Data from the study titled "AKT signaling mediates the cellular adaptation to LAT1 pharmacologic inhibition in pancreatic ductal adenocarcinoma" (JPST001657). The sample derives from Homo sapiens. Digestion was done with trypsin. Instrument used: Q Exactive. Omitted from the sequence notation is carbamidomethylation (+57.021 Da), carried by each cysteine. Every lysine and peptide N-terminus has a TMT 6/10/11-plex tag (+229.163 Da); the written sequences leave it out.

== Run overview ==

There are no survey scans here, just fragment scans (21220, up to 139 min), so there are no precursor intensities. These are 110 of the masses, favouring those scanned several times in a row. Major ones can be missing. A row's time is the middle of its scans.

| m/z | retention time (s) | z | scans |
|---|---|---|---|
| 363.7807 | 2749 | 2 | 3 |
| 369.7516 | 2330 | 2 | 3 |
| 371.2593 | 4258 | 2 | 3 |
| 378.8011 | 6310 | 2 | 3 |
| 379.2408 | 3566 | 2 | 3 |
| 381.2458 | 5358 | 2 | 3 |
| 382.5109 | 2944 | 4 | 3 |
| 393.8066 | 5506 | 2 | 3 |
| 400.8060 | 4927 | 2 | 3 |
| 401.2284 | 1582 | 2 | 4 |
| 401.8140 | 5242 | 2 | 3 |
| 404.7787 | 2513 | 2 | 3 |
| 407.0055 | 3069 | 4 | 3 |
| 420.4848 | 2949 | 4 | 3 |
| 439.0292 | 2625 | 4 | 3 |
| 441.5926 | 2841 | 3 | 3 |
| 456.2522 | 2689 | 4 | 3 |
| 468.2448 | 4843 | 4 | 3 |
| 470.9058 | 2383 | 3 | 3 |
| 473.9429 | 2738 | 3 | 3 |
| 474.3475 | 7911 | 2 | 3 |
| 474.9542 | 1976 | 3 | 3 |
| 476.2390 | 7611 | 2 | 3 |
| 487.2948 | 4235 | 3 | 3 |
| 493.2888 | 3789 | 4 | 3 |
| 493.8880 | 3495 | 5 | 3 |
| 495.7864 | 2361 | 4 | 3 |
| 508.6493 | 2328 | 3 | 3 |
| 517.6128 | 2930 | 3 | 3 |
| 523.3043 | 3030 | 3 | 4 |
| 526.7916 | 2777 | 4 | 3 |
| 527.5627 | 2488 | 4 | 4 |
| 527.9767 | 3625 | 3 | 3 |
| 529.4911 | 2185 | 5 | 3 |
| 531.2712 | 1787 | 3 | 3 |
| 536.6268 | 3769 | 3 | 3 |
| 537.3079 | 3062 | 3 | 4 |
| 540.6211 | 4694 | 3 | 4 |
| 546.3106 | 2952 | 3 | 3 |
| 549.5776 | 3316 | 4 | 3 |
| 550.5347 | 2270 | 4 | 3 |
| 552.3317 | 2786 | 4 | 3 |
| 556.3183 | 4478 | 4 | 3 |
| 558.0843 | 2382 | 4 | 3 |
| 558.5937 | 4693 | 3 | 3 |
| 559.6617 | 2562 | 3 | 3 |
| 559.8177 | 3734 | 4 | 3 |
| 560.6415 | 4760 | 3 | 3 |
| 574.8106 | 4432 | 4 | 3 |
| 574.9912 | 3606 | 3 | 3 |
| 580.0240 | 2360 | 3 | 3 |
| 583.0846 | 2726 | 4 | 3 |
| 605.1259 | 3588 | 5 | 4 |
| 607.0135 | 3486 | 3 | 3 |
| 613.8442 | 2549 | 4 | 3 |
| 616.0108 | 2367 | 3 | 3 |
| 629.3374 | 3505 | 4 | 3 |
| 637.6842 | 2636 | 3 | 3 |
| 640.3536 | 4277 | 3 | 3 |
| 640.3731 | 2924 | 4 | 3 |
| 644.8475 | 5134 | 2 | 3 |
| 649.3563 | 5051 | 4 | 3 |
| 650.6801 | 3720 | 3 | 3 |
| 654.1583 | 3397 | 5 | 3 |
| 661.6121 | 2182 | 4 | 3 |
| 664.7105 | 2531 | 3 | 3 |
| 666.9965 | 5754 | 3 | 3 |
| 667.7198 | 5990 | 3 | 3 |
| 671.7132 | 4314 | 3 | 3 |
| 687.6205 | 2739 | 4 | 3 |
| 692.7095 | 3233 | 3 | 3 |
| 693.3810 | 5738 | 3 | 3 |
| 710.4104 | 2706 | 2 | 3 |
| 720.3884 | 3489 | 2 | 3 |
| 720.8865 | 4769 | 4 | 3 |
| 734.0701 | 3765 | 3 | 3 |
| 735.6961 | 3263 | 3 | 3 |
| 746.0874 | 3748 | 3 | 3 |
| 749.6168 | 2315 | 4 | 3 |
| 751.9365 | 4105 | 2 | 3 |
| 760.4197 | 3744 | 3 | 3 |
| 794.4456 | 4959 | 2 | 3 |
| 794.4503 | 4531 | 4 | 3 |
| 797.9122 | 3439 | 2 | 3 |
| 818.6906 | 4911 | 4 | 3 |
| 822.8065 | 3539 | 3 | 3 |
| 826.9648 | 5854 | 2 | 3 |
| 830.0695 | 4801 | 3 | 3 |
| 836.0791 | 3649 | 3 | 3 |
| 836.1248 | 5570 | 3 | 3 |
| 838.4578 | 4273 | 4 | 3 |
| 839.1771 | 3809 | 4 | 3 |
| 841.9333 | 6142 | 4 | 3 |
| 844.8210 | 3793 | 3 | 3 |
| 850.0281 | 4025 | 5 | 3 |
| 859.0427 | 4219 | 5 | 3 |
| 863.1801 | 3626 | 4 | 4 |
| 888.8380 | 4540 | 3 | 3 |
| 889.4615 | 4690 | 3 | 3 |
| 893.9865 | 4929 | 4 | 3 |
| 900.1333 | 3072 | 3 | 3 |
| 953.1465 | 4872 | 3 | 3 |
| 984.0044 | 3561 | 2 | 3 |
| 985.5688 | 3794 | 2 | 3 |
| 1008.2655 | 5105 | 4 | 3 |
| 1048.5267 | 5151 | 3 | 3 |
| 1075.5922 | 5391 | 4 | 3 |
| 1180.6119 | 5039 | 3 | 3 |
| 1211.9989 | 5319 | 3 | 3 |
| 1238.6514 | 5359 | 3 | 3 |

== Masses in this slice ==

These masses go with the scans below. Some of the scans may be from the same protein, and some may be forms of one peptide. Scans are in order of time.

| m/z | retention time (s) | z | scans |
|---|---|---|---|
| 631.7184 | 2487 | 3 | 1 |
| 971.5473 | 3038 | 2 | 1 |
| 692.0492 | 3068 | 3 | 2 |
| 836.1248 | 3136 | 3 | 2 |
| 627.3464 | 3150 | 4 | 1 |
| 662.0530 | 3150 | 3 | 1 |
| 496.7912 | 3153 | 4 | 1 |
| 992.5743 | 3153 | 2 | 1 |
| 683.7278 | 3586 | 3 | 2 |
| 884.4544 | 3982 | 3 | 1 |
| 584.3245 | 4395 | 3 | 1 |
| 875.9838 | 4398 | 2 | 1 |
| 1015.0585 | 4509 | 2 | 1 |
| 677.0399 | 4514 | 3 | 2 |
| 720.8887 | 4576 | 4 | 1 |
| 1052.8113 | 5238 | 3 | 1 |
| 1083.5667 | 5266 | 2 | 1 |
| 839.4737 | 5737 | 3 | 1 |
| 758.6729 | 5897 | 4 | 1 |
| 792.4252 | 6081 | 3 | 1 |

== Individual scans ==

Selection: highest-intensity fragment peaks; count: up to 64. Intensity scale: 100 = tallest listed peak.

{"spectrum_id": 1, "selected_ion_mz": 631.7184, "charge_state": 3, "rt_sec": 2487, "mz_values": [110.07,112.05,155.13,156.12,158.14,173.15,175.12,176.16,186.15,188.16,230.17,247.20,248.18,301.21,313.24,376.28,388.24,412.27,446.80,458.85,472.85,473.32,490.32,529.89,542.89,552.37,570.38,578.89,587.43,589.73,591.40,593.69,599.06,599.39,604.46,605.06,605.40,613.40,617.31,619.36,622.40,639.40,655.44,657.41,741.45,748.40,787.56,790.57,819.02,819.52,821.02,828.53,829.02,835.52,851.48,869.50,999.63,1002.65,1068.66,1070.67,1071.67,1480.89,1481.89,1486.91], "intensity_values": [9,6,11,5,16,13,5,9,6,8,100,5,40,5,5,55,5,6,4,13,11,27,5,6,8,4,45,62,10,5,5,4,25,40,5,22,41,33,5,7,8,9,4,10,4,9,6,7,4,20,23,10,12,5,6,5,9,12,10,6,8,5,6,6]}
Assignments:
mz,ion
376.28,y1 +K
473.32,y2 +P
570.38,y3 +P
587.43,b1 +K
472.85,b2^2+ +K
578.89,b4^2+ +PD
552.37,y3-H2O
639.40,y4-H3PO4
851.48,y6-H3PO4
613.40,b5-H3PO4^2+
599.06,parent-H3PO4^3+
230.17,intact tag
599.39,parent-H3PO4^3+ iso1
Best hit: KKPDS[+79.9663]PPK (very strong, 99%)
Source protein: Remodeling and spacing factor 1 (RSF1, Q96T23)

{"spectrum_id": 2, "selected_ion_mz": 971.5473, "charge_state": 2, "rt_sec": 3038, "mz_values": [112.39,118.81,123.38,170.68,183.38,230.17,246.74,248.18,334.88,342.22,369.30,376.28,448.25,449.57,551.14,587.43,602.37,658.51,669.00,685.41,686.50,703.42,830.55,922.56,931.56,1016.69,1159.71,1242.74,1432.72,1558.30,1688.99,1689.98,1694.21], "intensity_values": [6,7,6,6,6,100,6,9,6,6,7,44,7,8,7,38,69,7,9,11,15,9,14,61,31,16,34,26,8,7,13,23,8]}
Assignments:
mz,ion
376.28,y1 +K
602.37,y3 +PE
587.43,b1 +K
686.50,b2 +V
830.55,b4 +SG
1159.71,b7 +TLD
685.41,y4-H3PO4
1242.74,b8-H3PO4
922.56,parent-H3PO4^2+
230.17,intact tag
Best hit: KVSGTLDT[+79.9663]PEK (strong, 95%)
Source protein: MKI67 FHA domain-interacting nucleolar phosphoprotein (NIFK, Q9BYG3)

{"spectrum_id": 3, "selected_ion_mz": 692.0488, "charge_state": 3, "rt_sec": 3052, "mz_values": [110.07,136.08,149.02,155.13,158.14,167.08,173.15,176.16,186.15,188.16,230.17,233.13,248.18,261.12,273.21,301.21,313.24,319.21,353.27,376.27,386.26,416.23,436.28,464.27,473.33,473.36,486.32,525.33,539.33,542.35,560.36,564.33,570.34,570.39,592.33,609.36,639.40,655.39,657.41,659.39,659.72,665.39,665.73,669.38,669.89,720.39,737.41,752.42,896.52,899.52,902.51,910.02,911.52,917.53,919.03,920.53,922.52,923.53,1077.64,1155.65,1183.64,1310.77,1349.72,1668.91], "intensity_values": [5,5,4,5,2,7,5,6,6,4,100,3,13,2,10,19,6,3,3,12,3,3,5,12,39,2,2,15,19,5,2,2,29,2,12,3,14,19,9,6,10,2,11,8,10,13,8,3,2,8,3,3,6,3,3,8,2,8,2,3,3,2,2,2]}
Assignments:
mz,ion
376.27,y1 +K
473.33,y2 +P
301.21,b1 +A
464.27,b2 +Y
592.33,b3 +Q
720.39,b4 +Q
1077.64,b5 +K
539.33,b5^2+
669.38,b7^2+ +PY
542.35,y3-H3PO4
639.40,y4-H3PO4
899.52,y6-H3PO4
752.42,b9-H3PO4^2+
273.21,a1
436.28,a2
564.33,a3
659.39,parent-H3PO4^3+
136.08,Y immonium
230.17,intact tag
659.72,parent-H3PO4^3+ iso1
669.89,b7^2+ iso1
Best hit: AYQQKPYPS[+79.9663]PK (very strong, 99%)
Source protein: Homeobox protein cut-like 1 (CUX1, P39880)

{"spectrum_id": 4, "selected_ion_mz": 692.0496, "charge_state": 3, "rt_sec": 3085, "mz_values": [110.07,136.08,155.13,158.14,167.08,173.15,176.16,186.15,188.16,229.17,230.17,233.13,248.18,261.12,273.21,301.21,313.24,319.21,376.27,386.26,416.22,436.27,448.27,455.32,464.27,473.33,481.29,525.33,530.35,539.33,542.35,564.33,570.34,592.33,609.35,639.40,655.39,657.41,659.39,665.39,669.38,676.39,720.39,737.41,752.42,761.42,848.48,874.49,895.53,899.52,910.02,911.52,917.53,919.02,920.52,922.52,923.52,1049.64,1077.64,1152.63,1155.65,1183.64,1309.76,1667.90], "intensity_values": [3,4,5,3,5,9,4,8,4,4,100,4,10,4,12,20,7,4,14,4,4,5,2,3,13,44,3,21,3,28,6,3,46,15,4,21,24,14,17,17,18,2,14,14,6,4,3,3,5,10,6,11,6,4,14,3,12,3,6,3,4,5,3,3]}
Same precursor as scan 3. Recurring here: that scan's b2, b3, b4, b5, b5^2+, b7^2+, y1 and y2.
Assignments:
mz,ion
376.27,y1 +K
473.33,y2 +P
301.21,b1 +A
464.27,b2 +Y
592.33,b3 +Q
720.39,b4 +Q
1077.64,b5 +K
539.33,b5^2+
669.38,b7^2+ +PY
455.32,y2-H2O
542.35,y3-H3PO4
639.40,y4-H3PO4
899.52,y6-H3PO4
752.42,b9-H3PO4^2+
273.21,a1
436.27,a2
564.33,a3
659.39,parent-H3PO4^3+
136.08,Y immonium
230.17,intact tag
Best hit: AYQQKPYPS[+79.9663]PK (very strong, 99%)
Source protein: Homeobox protein cut-like 1 (CUX1, P39880)

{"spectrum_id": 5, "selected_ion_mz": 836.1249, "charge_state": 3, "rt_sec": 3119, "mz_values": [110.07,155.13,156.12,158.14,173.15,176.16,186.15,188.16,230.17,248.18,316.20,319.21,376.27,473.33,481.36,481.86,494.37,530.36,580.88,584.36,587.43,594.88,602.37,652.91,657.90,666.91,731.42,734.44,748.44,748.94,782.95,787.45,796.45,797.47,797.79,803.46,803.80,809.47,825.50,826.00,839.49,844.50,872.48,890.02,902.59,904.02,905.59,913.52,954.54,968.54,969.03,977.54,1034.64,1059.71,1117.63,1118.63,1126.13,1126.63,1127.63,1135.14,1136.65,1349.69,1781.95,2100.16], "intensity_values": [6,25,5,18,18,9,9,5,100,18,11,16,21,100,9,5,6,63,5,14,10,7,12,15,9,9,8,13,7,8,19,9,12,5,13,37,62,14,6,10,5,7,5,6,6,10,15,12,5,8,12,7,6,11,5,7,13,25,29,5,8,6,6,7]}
Assignments:
mz,ion
376.27,y1 +K
473.33,y2 +P
602.37,y3 +E
731.42,y4 +E
844.50,y5 +L
587.43,b1 +K
1059.71,b3 +KD
530.36,b3^2+
594.88,b4^2+ +E
666.91,b6^2+ +GS
748.44,b7^2+ +Y
584.36,y3-H2O
913.52,y6-H3PO4
1349.69,y10-H3PO4
657.90,b6-H2O^2+
782.95,b8-H3PO4^2+
839.49,b9-H3PO4^2+
904.02,b10-H3PO4^2+
968.54,b11-H3PO4^2+
803.46,parent-H3PO4^3+
230.17,intact tag
748.94,b7^2+ iso1
803.80,parent-H3PO4^3+ iso1
Best hit: KKDEGSYS[+79.9663]LEEPK (very strong, 98%)
Source protein: Syndecan-1 (SDC1, P18827)

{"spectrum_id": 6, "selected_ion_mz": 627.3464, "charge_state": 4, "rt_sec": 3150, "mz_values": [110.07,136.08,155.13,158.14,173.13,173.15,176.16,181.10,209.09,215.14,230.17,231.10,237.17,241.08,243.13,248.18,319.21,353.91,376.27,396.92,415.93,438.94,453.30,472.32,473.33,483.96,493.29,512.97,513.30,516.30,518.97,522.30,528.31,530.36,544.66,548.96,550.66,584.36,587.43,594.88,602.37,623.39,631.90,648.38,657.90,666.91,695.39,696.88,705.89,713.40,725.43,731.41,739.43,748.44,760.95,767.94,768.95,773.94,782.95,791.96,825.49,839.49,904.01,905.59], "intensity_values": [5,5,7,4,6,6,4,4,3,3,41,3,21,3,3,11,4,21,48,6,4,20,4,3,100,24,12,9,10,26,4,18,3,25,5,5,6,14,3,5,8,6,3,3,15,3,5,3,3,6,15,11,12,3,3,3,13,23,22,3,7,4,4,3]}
Same neutral mass as scan 5, at another charge. A modification may sit on another residue here, which would move the fragments between the two sites. The peaks in common include scan 5's b1, b3^2+, b4^2+, y1, y2, y3 and y4.
Assignments:
mz,ion
376.27,y1 +K
473.33,y2 +P
237.17,y2^2+
602.37,y3 +E
731.41,y4 +E
587.43,b1 +K
530.36,b3^2+ +KD
353.91,b3^3+
594.88,b4^2+ +E
396.92,b4^3+
623.39,b5^2+ +G
415.93,b5^3+
584.36,y3-H2O
713.40,y4-H2O
657.90,b6-H3PO4^2+
739.43,b7-H3PO4^2+
782.95,b8-H3PO4^2+
839.49,b9-H3PO4^2+
904.01,b10-H3PO4^2+
215.14,internal LE-CO
243.13,internal LE
136.08,Y immonium
230.17,intact tag
Best hit: KKDEGS[+79.9663]YSLEEPK (moderate, 70%); KKDEGSYS[+79.9663]LEEPK (very weak, 25%)
The site of the modification is ambiguous.
Source protein: Syndecan-1 (SDC1, P18827)

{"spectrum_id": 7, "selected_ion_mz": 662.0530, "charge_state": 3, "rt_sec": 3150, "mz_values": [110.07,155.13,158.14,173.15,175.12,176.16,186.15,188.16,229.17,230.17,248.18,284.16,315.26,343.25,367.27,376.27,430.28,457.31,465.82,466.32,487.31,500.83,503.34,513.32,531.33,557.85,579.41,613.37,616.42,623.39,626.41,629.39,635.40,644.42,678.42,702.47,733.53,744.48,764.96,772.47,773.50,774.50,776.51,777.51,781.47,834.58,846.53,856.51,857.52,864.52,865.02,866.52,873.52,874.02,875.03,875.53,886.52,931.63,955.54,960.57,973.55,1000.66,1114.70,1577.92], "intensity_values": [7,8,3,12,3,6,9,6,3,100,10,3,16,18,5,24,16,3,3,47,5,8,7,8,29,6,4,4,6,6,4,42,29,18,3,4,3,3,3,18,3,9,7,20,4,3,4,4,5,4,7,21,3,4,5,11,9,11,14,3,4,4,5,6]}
Assignments:
mz,ion
376.27,y1 +K
733.53,y2 +K
367.27,y2^2+
834.58,y3 +T
931.63,y4 +P
466.32,y4^2+
343.25,b1 +L
430.28,b2 +S
531.33,b3 +T
644.42,b4 +I
772.47,b5 +Q
886.52,b6 +N
457.31,y4-H2O^2+
1000.66,y5-H3PO4
500.83,y5-H3PO4^2+
1114.70,y6-H3PO4
557.85,y6-H3PO4^2+
678.42,y8-H3PO4^2+
513.32,b3-H2O
626.41,b4-H2O
955.54,b7-H3PO4
315.26,a1
503.34,a3
616.42,a4
744.48,a5
629.39,parent-H3PO4^3+
230.17,intact tag
Best hit: LSTIQNS[+79.9663]PTKK (very strong, 99%)
Source protein: Protein SLX4IP (SLX4IP, Q5VYV7)

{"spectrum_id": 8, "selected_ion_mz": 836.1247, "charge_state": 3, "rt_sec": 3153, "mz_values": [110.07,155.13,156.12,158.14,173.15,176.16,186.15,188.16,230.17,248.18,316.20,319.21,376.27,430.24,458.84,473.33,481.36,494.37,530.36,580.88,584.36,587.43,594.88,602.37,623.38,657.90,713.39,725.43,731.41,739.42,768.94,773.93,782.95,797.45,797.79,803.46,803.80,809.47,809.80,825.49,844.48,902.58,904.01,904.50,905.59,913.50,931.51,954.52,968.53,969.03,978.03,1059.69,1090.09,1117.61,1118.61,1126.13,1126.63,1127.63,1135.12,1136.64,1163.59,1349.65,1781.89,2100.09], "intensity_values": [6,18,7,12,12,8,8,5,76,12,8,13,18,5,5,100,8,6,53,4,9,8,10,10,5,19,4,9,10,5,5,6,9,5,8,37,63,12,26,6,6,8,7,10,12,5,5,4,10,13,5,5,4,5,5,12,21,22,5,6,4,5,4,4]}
The same precursor as scan 5. A modification may sit on another residue here, which would move the fragments between the two sites. The peaks in common include that scan's b1, b3^2+, b4^2+, y1, y2, y3 and y4.
Assignments:
mz,ion
376.27,y1 +K
473.33,y2 +P
602.37,y3 +E
731.41,y4 +E
587.43,b1 +K
530.36,b3^2+ +KD
594.88,b4^2+ +E
584.36,y3-H2O
713.39,y4-H2O
657.90,b6-H3PO4^2+
739.42,b7-H3PO4^2+
782.95,b8-H3PO4^2+
904.01,b10-H3PO4^2+
968.53,b11-H3PO4^2+
803.46,parent-H3PO4^3+
230.17,intact tag
803.80,parent-H3PO4^3+ iso1
969.03,b11-H3PO4^2+ iso1
Best hit: KKDEGS[+79.9663]YSLEEPK (very strong, 99%)
Source protein: Syndecan-1 (SDC1, P18827)

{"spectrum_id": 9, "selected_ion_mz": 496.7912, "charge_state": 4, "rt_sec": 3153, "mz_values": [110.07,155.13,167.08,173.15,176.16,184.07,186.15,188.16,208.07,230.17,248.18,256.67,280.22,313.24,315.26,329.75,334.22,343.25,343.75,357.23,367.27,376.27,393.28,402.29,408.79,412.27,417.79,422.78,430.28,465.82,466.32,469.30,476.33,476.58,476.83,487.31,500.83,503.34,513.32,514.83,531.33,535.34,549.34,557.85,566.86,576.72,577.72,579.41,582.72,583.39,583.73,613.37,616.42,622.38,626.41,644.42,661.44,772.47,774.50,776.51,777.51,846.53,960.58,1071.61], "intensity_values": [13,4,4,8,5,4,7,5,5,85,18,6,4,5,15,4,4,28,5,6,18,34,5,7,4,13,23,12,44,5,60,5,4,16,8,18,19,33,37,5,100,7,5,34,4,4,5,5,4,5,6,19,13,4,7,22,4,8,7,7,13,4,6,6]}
The same neutral mass as scan 7, at another charge and at about the same time. Recurring here: that scan's b1, b2, b3, b4, b5, y1, y2^2+ and y4^2+.
Assignments:
mz,ion
376.27,y1 +K
367.27,y2^2+ +K
417.79,y3^2+ +T
466.32,y4^2+ +P
343.25,b1 +L
430.28,b2 +S
531.33,b3 +T
644.42,b4 +I
772.47,b5 +Q
408.79,y3-H2O^2+
500.83,y5-H3PO4^2+
557.85,y6-H3PO4^2+
412.27,b2-H2O
513.32,b3-H2O
626.41,b4-H2O
315.26,a1
402.29,a2
503.34,a3
616.42,a4
230.17,intact tag
Best hit: LSTIQNS[+79.9663]PTKK (very strong, 99%)
Source protein: Protein SLX4IP (SLX4IP, Q5VYV7)

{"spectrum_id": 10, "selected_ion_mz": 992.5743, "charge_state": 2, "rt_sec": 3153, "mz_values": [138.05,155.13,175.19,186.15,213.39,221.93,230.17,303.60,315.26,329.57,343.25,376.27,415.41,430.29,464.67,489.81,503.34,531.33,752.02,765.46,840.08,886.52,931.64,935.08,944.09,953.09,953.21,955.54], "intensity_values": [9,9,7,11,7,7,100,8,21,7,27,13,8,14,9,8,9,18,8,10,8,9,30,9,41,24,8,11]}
The same neutral mass as scan 9, in a different charge state and at about the same time. Recurring here: that scan's b1, b2, b3 and y1.
Assignments:
mz,ion
376.27,y1 +K
931.64,y4 +PTK
343.25,b1 +L
430.29,b2 +S
531.33,b3 +T
886.52,b6 +IQN
955.54,b7-H3PO4
315.26,a1
503.34,a3
230.17,intact tag
Best hit: LSTIQNS[+79.9663]PTKK (very strong, 99%)
Source protein: Protein SLX4IP (SLX4IP, Q5VYV7)

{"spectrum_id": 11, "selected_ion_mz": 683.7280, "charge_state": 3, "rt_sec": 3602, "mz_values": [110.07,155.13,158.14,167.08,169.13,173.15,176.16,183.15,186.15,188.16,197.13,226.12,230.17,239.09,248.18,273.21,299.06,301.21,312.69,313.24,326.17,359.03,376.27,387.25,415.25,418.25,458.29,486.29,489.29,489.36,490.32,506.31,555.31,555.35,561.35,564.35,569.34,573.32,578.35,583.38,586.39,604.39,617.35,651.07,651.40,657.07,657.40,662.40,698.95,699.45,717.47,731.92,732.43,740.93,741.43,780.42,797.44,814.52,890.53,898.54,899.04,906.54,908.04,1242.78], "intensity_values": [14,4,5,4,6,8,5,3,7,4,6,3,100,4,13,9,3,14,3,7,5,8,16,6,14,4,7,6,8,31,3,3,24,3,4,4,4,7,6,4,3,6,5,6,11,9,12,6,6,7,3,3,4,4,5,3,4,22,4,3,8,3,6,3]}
Assignments:
mz,ion
376.27,y1 +K
489.36,y2 +L
604.39,y3 +D
717.47,y4 +L
814.52,y5 +P
586.39,y6^2+ +K
698.95,y8^2+ +PQ
301.21,b1 +A
415.25,b2 +N
486.29,b3 +A
555.31,b4-H3PO4
780.42,b6-H3PO4
569.34,b7-H3PO4^2+
731.92,b10-H3PO4^2+
273.21,a1
387.25,a2
458.29,a3
651.07,parent-H3PO4^3+
326.17,internal PLD
583.38,internal PQK
230.17,intact tag
651.40,parent-H3PO4^3+ iso1
699.45,y8^2+ iso1
732.43,b10-H3PO4^2+ iso1
Best hit: ANAS[+79.9663]PQKPLDLK (very strong, 99%)
Source protein: Nuclear receptor corepressor 2 (NCOR2, Q9Y618)

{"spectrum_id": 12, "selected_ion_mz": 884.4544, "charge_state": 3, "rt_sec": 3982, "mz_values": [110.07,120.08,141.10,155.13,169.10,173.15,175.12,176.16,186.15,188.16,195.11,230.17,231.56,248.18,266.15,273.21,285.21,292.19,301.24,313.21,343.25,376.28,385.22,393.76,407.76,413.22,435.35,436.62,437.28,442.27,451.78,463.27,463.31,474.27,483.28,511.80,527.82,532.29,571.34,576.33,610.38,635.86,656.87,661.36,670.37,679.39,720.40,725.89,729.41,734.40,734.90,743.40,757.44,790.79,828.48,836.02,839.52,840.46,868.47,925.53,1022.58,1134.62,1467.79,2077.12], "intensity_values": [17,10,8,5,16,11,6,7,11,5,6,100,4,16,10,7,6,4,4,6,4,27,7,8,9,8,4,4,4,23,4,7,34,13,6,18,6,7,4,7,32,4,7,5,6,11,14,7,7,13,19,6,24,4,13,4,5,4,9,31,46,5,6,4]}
Assignments:
mz,ion
376.28,y1 +K
463.31,y2 +S
610.38,y3 +F
757.44,y4 +F
828.48,y5 +A
925.53,y6 +P
463.27,y6^2+
1022.58,y7 +P
511.80,y7^2+
474.27,b5-H3PO4^2+
266.15,internal PPA
413.22,internal PPAF
120.08,F immonium
230.17,intact tag
Best hit: M[+15.9949]GSKS[+79.9663]PGNTSQPPAFFSK (moderate, 65%); M[+15.9949]GSKSPGNT[+79.9663]SQPPAFFSK (very weak, 10%); M[+15.9949]GSKSPGNTS[+79.9663]QPPAFFSK (very weak, 10%); M[+15.9949]GS[+79.9663]KSPGNTSQPPAFFSK (very weak, 5%)
The site of the modification is ambiguous.
Source protein: Nuclear receptor corepressor 2 (NCOR2, Q9Y618)

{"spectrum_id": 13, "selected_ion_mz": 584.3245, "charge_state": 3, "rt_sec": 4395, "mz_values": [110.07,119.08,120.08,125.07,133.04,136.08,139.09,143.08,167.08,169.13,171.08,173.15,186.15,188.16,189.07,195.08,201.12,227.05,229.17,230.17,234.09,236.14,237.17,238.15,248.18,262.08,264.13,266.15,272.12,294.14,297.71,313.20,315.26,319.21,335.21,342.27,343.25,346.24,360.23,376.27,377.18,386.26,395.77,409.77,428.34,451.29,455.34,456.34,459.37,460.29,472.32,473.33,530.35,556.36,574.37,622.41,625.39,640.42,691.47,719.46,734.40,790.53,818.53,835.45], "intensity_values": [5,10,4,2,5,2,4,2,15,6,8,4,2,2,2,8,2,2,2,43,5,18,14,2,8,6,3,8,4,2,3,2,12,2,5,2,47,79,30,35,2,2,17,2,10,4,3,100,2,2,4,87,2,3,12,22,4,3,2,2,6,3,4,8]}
Assignments:
mz,ion
376.27,y1 +K
473.33,y2 +P
237.17,y2^2+
574.37,y3 +T
734.40,y4 +C
835.45,y5 +T
343.25,b1 +L
456.34,b2 +L
556.36,y3-H2O
622.41,b4-H3PO4
719.46,b5-H3PO4
818.53,b6-H3PO4
315.26,a1
428.34,a2
201.12,internal VT
234.09,internal TC-CO
262.08,internal TC
133.04,C(cam) immonium
230.17,intact tag
Best hit: LLPS[+79.9663]PVTCTPK (very strong, 99%)
Source protein: Zinc finger protein 692 (ZNF692, Q9BU19)

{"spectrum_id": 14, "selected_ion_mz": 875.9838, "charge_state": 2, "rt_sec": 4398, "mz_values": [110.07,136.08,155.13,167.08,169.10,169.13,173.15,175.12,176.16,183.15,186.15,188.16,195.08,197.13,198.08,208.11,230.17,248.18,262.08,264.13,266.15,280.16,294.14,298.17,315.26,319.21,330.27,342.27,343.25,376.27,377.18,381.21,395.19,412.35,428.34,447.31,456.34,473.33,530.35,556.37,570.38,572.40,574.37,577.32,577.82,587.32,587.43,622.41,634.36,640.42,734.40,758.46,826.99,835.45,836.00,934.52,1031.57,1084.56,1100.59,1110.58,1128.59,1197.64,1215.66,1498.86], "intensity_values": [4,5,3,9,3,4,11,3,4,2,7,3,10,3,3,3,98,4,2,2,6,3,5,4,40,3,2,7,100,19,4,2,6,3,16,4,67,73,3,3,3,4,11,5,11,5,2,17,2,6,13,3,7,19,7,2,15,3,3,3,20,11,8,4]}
Same neutral mass as scan 13, at another charge and at about the same time. The peaks in common include scan 13's b1, b2, y1, y2, y3, y4 and y5.
Assignments:
mz,ion
376.27,y1 +K
473.33,y2 +P
574.37,y3 +T
734.40,y4 +C
835.45,y5 +T
934.52,y6 +V
1031.57,y7 +P
343.25,b1 +L
456.34,b2 +L
556.37,y3-H2O
1100.59,y8-H3PO4
1197.64,y9-H3PO4
622.41,b4-H3PO4
315.26,a1
428.34,a2
826.99,parent-H3PO4^2+
169.13,internal PV-CO
197.13,internal PV
262.08,internal TC
280.16,internal PVT-H2O
298.17,internal PVT
230.17,intact tag
Best hit: LLPS[+79.9663]PVTCTPK (very strong, 99%)
Source protein: Zinc finger protein 692 (ZNF692, Q9BU19)

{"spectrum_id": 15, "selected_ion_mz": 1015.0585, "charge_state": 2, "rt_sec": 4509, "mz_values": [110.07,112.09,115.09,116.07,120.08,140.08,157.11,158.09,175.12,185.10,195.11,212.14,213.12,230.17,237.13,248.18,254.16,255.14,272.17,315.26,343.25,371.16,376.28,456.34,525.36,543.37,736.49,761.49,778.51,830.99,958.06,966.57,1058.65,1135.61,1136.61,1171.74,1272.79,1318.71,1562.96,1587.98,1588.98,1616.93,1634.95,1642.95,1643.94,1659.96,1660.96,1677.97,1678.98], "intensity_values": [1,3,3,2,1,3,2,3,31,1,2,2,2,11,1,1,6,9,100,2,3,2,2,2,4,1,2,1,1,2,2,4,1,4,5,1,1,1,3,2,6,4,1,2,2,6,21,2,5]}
Assignments:
mz,ion
175.12,y1 +R
272.17,y2 +P
343.25,b1 +L
456.34,b2 +L
157.11,y1-H2O
158.09,y1-NH3
254.16,y2-H2O
255.14,y2-NH3
1135.61,y11-H2O
1136.61,y11-NH3
525.36,b3-H3PO4
778.51,b5-H3PO4
1659.96,b14-H3PO4
315.26,a1
371.16,internal PTGD
112.09,R-NH3 immonium
230.17,intact tag
Best hit: LLS[+79.9663]PRPSLLTPTGDPR (weak, 40%); LLSPRPSLLT[+79.9663]PTGDPR (very weak, 30%); LLSPRPS[+79.9663]LLTPTGDPR (very weak, 10%); LLSPRPSLLTPT[+79.9663]GDPR (very weak, 10%)
The site of the modification is ambiguous.
Source protein: Nuclear receptor corepressor 2 (NCOR2, Q9Y618)

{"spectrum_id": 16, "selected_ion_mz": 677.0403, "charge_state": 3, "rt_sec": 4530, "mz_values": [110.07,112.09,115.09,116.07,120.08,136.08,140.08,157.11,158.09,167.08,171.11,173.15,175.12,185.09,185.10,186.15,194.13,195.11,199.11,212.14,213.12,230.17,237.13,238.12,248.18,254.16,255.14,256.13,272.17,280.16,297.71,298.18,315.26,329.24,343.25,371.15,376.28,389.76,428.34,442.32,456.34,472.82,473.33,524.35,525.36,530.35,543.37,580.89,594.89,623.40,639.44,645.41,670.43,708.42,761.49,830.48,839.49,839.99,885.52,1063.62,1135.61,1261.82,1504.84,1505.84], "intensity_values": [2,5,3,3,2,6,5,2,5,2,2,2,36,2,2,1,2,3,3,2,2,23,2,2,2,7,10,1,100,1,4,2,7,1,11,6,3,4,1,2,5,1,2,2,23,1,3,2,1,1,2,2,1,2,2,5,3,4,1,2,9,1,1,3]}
Assignments:
mz,ion
175.12,y1 +R
272.17,y2 +P
343.25,b1 +L
456.34,b2 +L
157.11,y1-H2O
158.09,y1-NH3
254.16,y2-H2O
255.14,y2-NH3
1135.61,y11-H2O
525.36,b3-H3PO4
389.76,b5-H3PO4^2+
594.89,b9-H3PO4^2+
645.41,b10-H3PO4^2+
830.48,b14-H3PO4^2+
315.26,a1
428.34,a2
167.08,internal PS-H2O
171.11,internal TP-CO
185.09,internal PS
199.11,internal TP
238.12,internal PTG-H2O
256.13,internal PTG
280.16,internal PSL-H2O
298.18,internal PSL
371.15,internal PTGD
112.09,R-NH3 immonium
230.17,intact tag
Best hit: LLS[+79.9663]PRPSLLTPTGDPR (moderate, 70%); LLSPRPSLLT[+79.9663]PTGDPR (very weak, 15%); LLSPRPS[+79.9663]LLTPTGDPR (very weak, 15%)
The site of the modification is ambiguous.
Source protein: Nuclear receptor corepressor 2 (NCOR2, Q9Y618)

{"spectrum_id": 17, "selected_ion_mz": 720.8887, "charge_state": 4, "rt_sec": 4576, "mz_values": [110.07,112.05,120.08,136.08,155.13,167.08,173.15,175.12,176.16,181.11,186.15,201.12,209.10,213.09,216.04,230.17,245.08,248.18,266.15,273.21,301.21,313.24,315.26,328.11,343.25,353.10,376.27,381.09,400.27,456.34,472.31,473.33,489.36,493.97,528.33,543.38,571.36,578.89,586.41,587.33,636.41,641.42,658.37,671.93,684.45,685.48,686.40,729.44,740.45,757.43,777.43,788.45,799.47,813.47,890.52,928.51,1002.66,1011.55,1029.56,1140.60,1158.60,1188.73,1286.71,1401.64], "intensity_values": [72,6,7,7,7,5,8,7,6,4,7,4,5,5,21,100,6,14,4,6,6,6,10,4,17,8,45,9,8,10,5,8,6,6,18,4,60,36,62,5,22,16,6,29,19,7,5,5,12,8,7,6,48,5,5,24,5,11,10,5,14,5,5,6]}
Assignments:
mz,ion
376.27,y1 +K
489.36,y2 +I
586.41,y3 +P
685.48,y4 +V
578.89,y7^2+ +GGK
636.41,y8^2+ +D
671.93,y9^2+ +A
740.45,y10^2+ +H
493.97,y10^3+
343.25,b1 +L
456.34,b2 +L
571.36,b3 +D
684.45,b4 +I
799.47,b5 +D
928.51,b6 +E
1029.56,b7 +T
1158.60,b8 +E
1401.64,b9 +Y[+79.9663]
1011.55,b7-H2O
1140.60,b8-H2O
315.26,a1
181.11,internal HA-CO
209.10,internal HA
245.08,internal DE
353.10,internal Y[+79.9663]H-CO
381.09,internal Y[+79.9663]H
472.31,internal GGK
587.33,internal DGGK
110.07,H immonium
136.08,Y immonium
216.04,Y(ph) immonium
230.17,intact tag
Best hit: LLDIDETEY[+79.9663]HADGGKVPIK (very strong, 98%)
Source protein: Receptor tyrosine-protein kinase erbB-2 (ERBB2, P04626)

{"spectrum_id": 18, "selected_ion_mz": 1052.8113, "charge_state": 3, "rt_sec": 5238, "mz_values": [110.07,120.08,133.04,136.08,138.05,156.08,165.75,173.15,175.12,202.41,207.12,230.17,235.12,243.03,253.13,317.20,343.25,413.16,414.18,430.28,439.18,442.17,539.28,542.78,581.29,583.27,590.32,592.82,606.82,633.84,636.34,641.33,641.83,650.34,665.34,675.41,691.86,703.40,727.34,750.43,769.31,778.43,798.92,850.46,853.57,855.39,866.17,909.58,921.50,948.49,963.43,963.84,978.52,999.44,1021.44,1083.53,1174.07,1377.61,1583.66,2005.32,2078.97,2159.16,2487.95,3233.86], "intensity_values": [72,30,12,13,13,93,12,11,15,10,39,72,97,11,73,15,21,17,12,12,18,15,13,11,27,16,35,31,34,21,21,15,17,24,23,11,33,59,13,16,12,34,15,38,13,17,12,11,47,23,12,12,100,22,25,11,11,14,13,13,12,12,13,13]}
Assignments:
mz,ion
156.08,y1 +H
253.13,y2 +P
413.16,y3 +C
583.27,y5 +GL
1021.44,y9
343.25,b1 +L
430.28,b2 +S
590.32,b3 +C
703.40,b4 +L
850.46,b5 +F
921.50,b6 +A
978.52,b7 +G
606.82,b9^2+ +PH
650.34,b10^2+ +S
235.12,y2-H2O
641.33,b10-H2O^2+
691.86,b11-H3PO4^2+
798.92,b13-H3PO4^2+
675.41,a4
439.18,internal PPED
442.17,internal PPCS
110.07,H immonium
120.08,F immonium
133.04,C(cam) immonium
230.17,intact tag
641.83,b10-H2O^2+ iso1
Best hit: LSCLFAGPHST[+79.9663]LTPPCSPPEDGLCPH (weak, 45%); LSCLFAGPHS[+79.9663]TLTPPCSPPEDGLCPH (weak, 45%); LSCLFAGPHSTLT[+79.9663]PPCSPPEDGLCPH (very weak, 10%)
The site of the modification is ambiguous.
Source protein: Sorting nexin-8 (SNX8, Q9Y5X2)

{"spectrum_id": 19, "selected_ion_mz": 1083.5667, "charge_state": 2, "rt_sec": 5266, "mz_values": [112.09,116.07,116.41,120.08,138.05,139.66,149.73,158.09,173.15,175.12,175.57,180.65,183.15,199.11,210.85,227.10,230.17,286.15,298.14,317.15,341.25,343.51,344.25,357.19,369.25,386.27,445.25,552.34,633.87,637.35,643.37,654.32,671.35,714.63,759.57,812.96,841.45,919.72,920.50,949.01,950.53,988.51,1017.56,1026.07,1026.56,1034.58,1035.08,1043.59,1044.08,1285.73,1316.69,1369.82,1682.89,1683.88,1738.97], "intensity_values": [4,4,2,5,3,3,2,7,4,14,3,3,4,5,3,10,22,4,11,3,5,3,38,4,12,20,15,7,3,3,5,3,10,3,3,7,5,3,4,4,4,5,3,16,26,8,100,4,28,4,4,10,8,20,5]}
Assignments:
mz,ion
175.12,y1 +R
445.25,y5
671.35,y7 +PE
841.45,y9 +GL
988.51,y10 +F
1316.69,y13 +QSL
386.27,b1 +R
158.09,y1-NH3
286.15,y3-NH3
357.19,y4-NH3
654.32,y7-NH3
1682.89,y17-H3PO4
552.34,b3-H3PO4
1034.58,parent-H3PO4^2+
298.14,internal PEA
112.09,R-NH3 immonium
120.08,F immonium
230.17,intact tag
Best hit: RPS[+79.9663]SLQSLFGLPEAAGAR (moderate, 70%); RPSS[+79.9663]LQSLFGLPEAAGAR (very weak, 15%)
The site of the modification is ambiguous.
Source protein: Homeobox protein cut-like 1 (CUX1, P39880)

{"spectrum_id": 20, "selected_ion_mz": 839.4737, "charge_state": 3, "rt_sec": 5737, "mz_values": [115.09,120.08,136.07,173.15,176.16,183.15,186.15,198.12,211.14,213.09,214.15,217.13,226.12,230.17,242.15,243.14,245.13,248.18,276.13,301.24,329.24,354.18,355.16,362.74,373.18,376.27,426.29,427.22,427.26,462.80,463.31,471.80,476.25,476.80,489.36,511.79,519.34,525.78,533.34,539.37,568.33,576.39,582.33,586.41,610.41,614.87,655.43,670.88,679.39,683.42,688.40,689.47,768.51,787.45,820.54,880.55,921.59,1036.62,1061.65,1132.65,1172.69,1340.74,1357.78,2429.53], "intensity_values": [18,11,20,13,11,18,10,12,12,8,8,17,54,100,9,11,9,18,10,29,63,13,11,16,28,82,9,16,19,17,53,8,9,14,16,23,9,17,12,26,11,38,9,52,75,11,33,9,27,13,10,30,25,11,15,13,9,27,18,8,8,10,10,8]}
Assignments:
mz,ion
376.27,y1 +K
463.31,y2 +S
576.39,y3 +L
689.47,y4 +L
1061.65,y7 +PFQ
476.25,b5^2+
525.78,b6^2+ +V
582.33,b7^2+ +I
362.74,b4-H3PO4^2+
427.26,b5-H3PO4^2+
476.80,b6-H3PO4^2+
533.34,b7-H3PO4^2+
614.87,b8-H3PO4^2+
1357.78,b9-H3PO4
679.39,b9-H3PO4^2+
373.18,internal PFQ
120.08,F immonium
136.07,Y immonium
230.17,intact tag
Best hit: RRLS[+79.9663]EVIYEPFQLLSK (very strong, 99%)
Source protein: Testis-expressed protein 2 (TEX2, Q8IWB9)

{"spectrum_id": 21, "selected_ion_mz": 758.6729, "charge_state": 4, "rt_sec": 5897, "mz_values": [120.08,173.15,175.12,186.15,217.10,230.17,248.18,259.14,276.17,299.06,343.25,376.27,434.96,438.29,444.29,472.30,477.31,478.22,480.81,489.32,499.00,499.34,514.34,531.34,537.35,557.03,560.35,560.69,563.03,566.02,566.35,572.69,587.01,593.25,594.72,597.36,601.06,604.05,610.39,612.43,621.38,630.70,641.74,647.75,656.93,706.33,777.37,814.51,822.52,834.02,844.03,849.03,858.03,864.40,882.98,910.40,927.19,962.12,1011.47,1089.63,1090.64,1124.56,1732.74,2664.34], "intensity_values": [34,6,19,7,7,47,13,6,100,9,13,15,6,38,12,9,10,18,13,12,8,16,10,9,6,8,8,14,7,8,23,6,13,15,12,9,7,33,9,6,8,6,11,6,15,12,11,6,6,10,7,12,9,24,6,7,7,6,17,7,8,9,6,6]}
Assignments:
mz,ion
175.12,y1 +R
276.17,y2 +T
478.22,y4 +SD
593.25,y5 +D
706.33,y6 +L
777.37,y7 +A
864.40,y8 +S
1011.47,y9 +F
1124.56,y10 +L
343.25,b1 +L
472.30,b2 +E
259.14,y2-NH3
656.93,b6-H3PO4^2+
849.03,b10-H3PO4^2+
962.12,b12-H3PO4^2+
120.08,F immonium
230.17,intact tag
Best hit: LEGKKS[+79.9663]PLSSILFSALDSDTR (strong, 90%); LEGKKSPLSS[+79.9663]ILFSALDSDTR (very weak, 10%)
The site of the modification is ambiguous.
Source protein: KAT8 regulatory NSL complex subunit 1 (KANSL1, Q7Z3B3)

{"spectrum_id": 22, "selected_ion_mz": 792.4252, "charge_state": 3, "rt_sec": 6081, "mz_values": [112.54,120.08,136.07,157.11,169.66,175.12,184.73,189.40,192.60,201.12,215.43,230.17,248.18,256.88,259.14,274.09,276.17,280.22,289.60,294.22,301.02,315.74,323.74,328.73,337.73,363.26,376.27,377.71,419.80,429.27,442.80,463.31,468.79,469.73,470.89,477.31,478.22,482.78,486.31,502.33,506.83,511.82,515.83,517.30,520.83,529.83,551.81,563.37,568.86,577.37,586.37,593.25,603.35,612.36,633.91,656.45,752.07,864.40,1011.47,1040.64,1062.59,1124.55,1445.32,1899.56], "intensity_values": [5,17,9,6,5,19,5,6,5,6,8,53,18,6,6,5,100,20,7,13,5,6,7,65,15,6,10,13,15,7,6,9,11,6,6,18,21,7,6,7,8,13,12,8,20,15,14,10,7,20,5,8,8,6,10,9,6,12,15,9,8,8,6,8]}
Compared with scan 21, the neutral mass is about 656.41 Da lighter. Recurring here: scan 21's y1, y2, y4, y5, y8, y9 and y10.
Assignments:
mz,ion
175.12,y1 +R
276.17,y2 +T
478.22,y4 +SD
593.25,y5 +D
864.40,y8 +SAL
1011.47,y9 +F
1124.55,y10 +L
294.22,b1^2+ +K
377.71,b2^2+ +S[+79.9663]
482.78,b4^2+ +PL
157.11,y1-H2O
259.14,y2-NH3
656.45,b2-H3PO4
328.73,b2-H3PO4^2+
477.31,b5-H3PO4^2+
517.30,b5-H2O^2+
1040.64,b6-H3PO4
520.83,b6-H3PO4^2+
577.37,b7-H3PO4^2+
633.91,b8-H3PO4^2+
201.12,internal LS
120.08,F immonium
230.17,intact tag
Best hit: KS[+79.9663]PLSSILFSALDSDTR (very strong, 98%)
Source protein: KAT8 regulatory NSL complex subunit 1 (KANSL1, Q7Z3B3)

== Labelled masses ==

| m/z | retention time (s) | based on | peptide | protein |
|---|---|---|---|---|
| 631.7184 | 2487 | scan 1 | KKPDS[+79.9663]PPK | RSF1 |
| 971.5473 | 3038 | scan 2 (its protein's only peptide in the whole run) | KVSGTLDT[+79.9663]PEK | NIFK (rests on one peptide) |
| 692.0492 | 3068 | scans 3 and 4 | AYQQKPYPS[+79.9663]PK | CUX1 |
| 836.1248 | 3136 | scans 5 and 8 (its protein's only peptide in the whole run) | KKDEGS[+79.9663]YSLEEPK | SDC1 (rests on one peptide) |
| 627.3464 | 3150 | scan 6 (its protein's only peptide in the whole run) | KKDEGS[+79.9663]YSLEEPK (site uncertain) | SDC1 (rests on one peptide) |
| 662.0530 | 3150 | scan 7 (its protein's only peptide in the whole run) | LSTIQNS[+79.9663]PTKK | SLX4IP (rests on one peptide) |
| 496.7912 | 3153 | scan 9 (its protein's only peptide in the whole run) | LSTIQNS[+79.9663]PTKK | SLX4IP (rests on one peptide) |
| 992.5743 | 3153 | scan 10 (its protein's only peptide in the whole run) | LSTIQNS[+79.9663]PTKK | SLX4IP (rests on one peptide) |
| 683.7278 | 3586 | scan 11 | ANAS[+79.9663]PQKPLDLK | NCOR2 |
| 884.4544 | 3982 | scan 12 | M[+15.9949]GSKS[+79.9663]PGNTSQPPAFFSK (site uncertain) | NCOR2 |
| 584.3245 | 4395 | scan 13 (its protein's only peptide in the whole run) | LLPS[+79.9663]PVTCTPK | ZNF692 (rests on one peptide) |
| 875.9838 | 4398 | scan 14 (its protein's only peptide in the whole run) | LLPS[+79.9663]PVTCTPK | ZNF692 (rests on one peptide) |
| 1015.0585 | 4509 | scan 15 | LLS[+79.9663]PRPSLLTPTGDPR (site uncertain) | NCOR2 |
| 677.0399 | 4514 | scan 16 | LLS[+79.9663]PRPSLLTPTGDPR (site uncertain) | NCOR2 |
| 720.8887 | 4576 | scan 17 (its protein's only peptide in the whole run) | LLDIDETEY[+79.9663]HADGGKVPIK | ERBB2 (rests on one peptide) |
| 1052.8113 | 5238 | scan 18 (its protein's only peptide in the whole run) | LSCLFAGPHST[+79.9663]LTPPCSPPEDGLCPH (site uncertain) | SNX8 (rests on one peptide) |
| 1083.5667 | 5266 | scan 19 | RPS[+79.9663]SLQSLFGLPEAAGAR (site uncertain) | CUX1 |
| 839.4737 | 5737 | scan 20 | RRLS[+79.9663]EVIYEPFQLLSK | TEX2 |
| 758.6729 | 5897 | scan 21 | LEGKKS[+79.9663]PLSSILFSALDSDTR (site uncertain) | KANSL1 |
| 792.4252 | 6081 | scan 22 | KS[+79.9663]PLSSILFSALDSDTR | KANSL1 |

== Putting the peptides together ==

- Scans 3, 4 and 19: 2 peptides of Homeobox protein cut-like 1 (CUX1, P39880). These scans cover residues 1262-1272 and 1452-1469 of its 1505 residues.
- Scans 11, 12, 15 and 16: 3 peptides of Nuclear receptor corepressor 2 (NCOR2, Q9Y618). These scans cover residues 937-964 and 2254-2271 of its 2514 residues.
- Scans 21 and 22: 2 peptides of KAT8 regulatory NSL complex subunit 1 (KANSL1, Q7Z3B3). These scans cover residues 263-283 of its 1105 residues.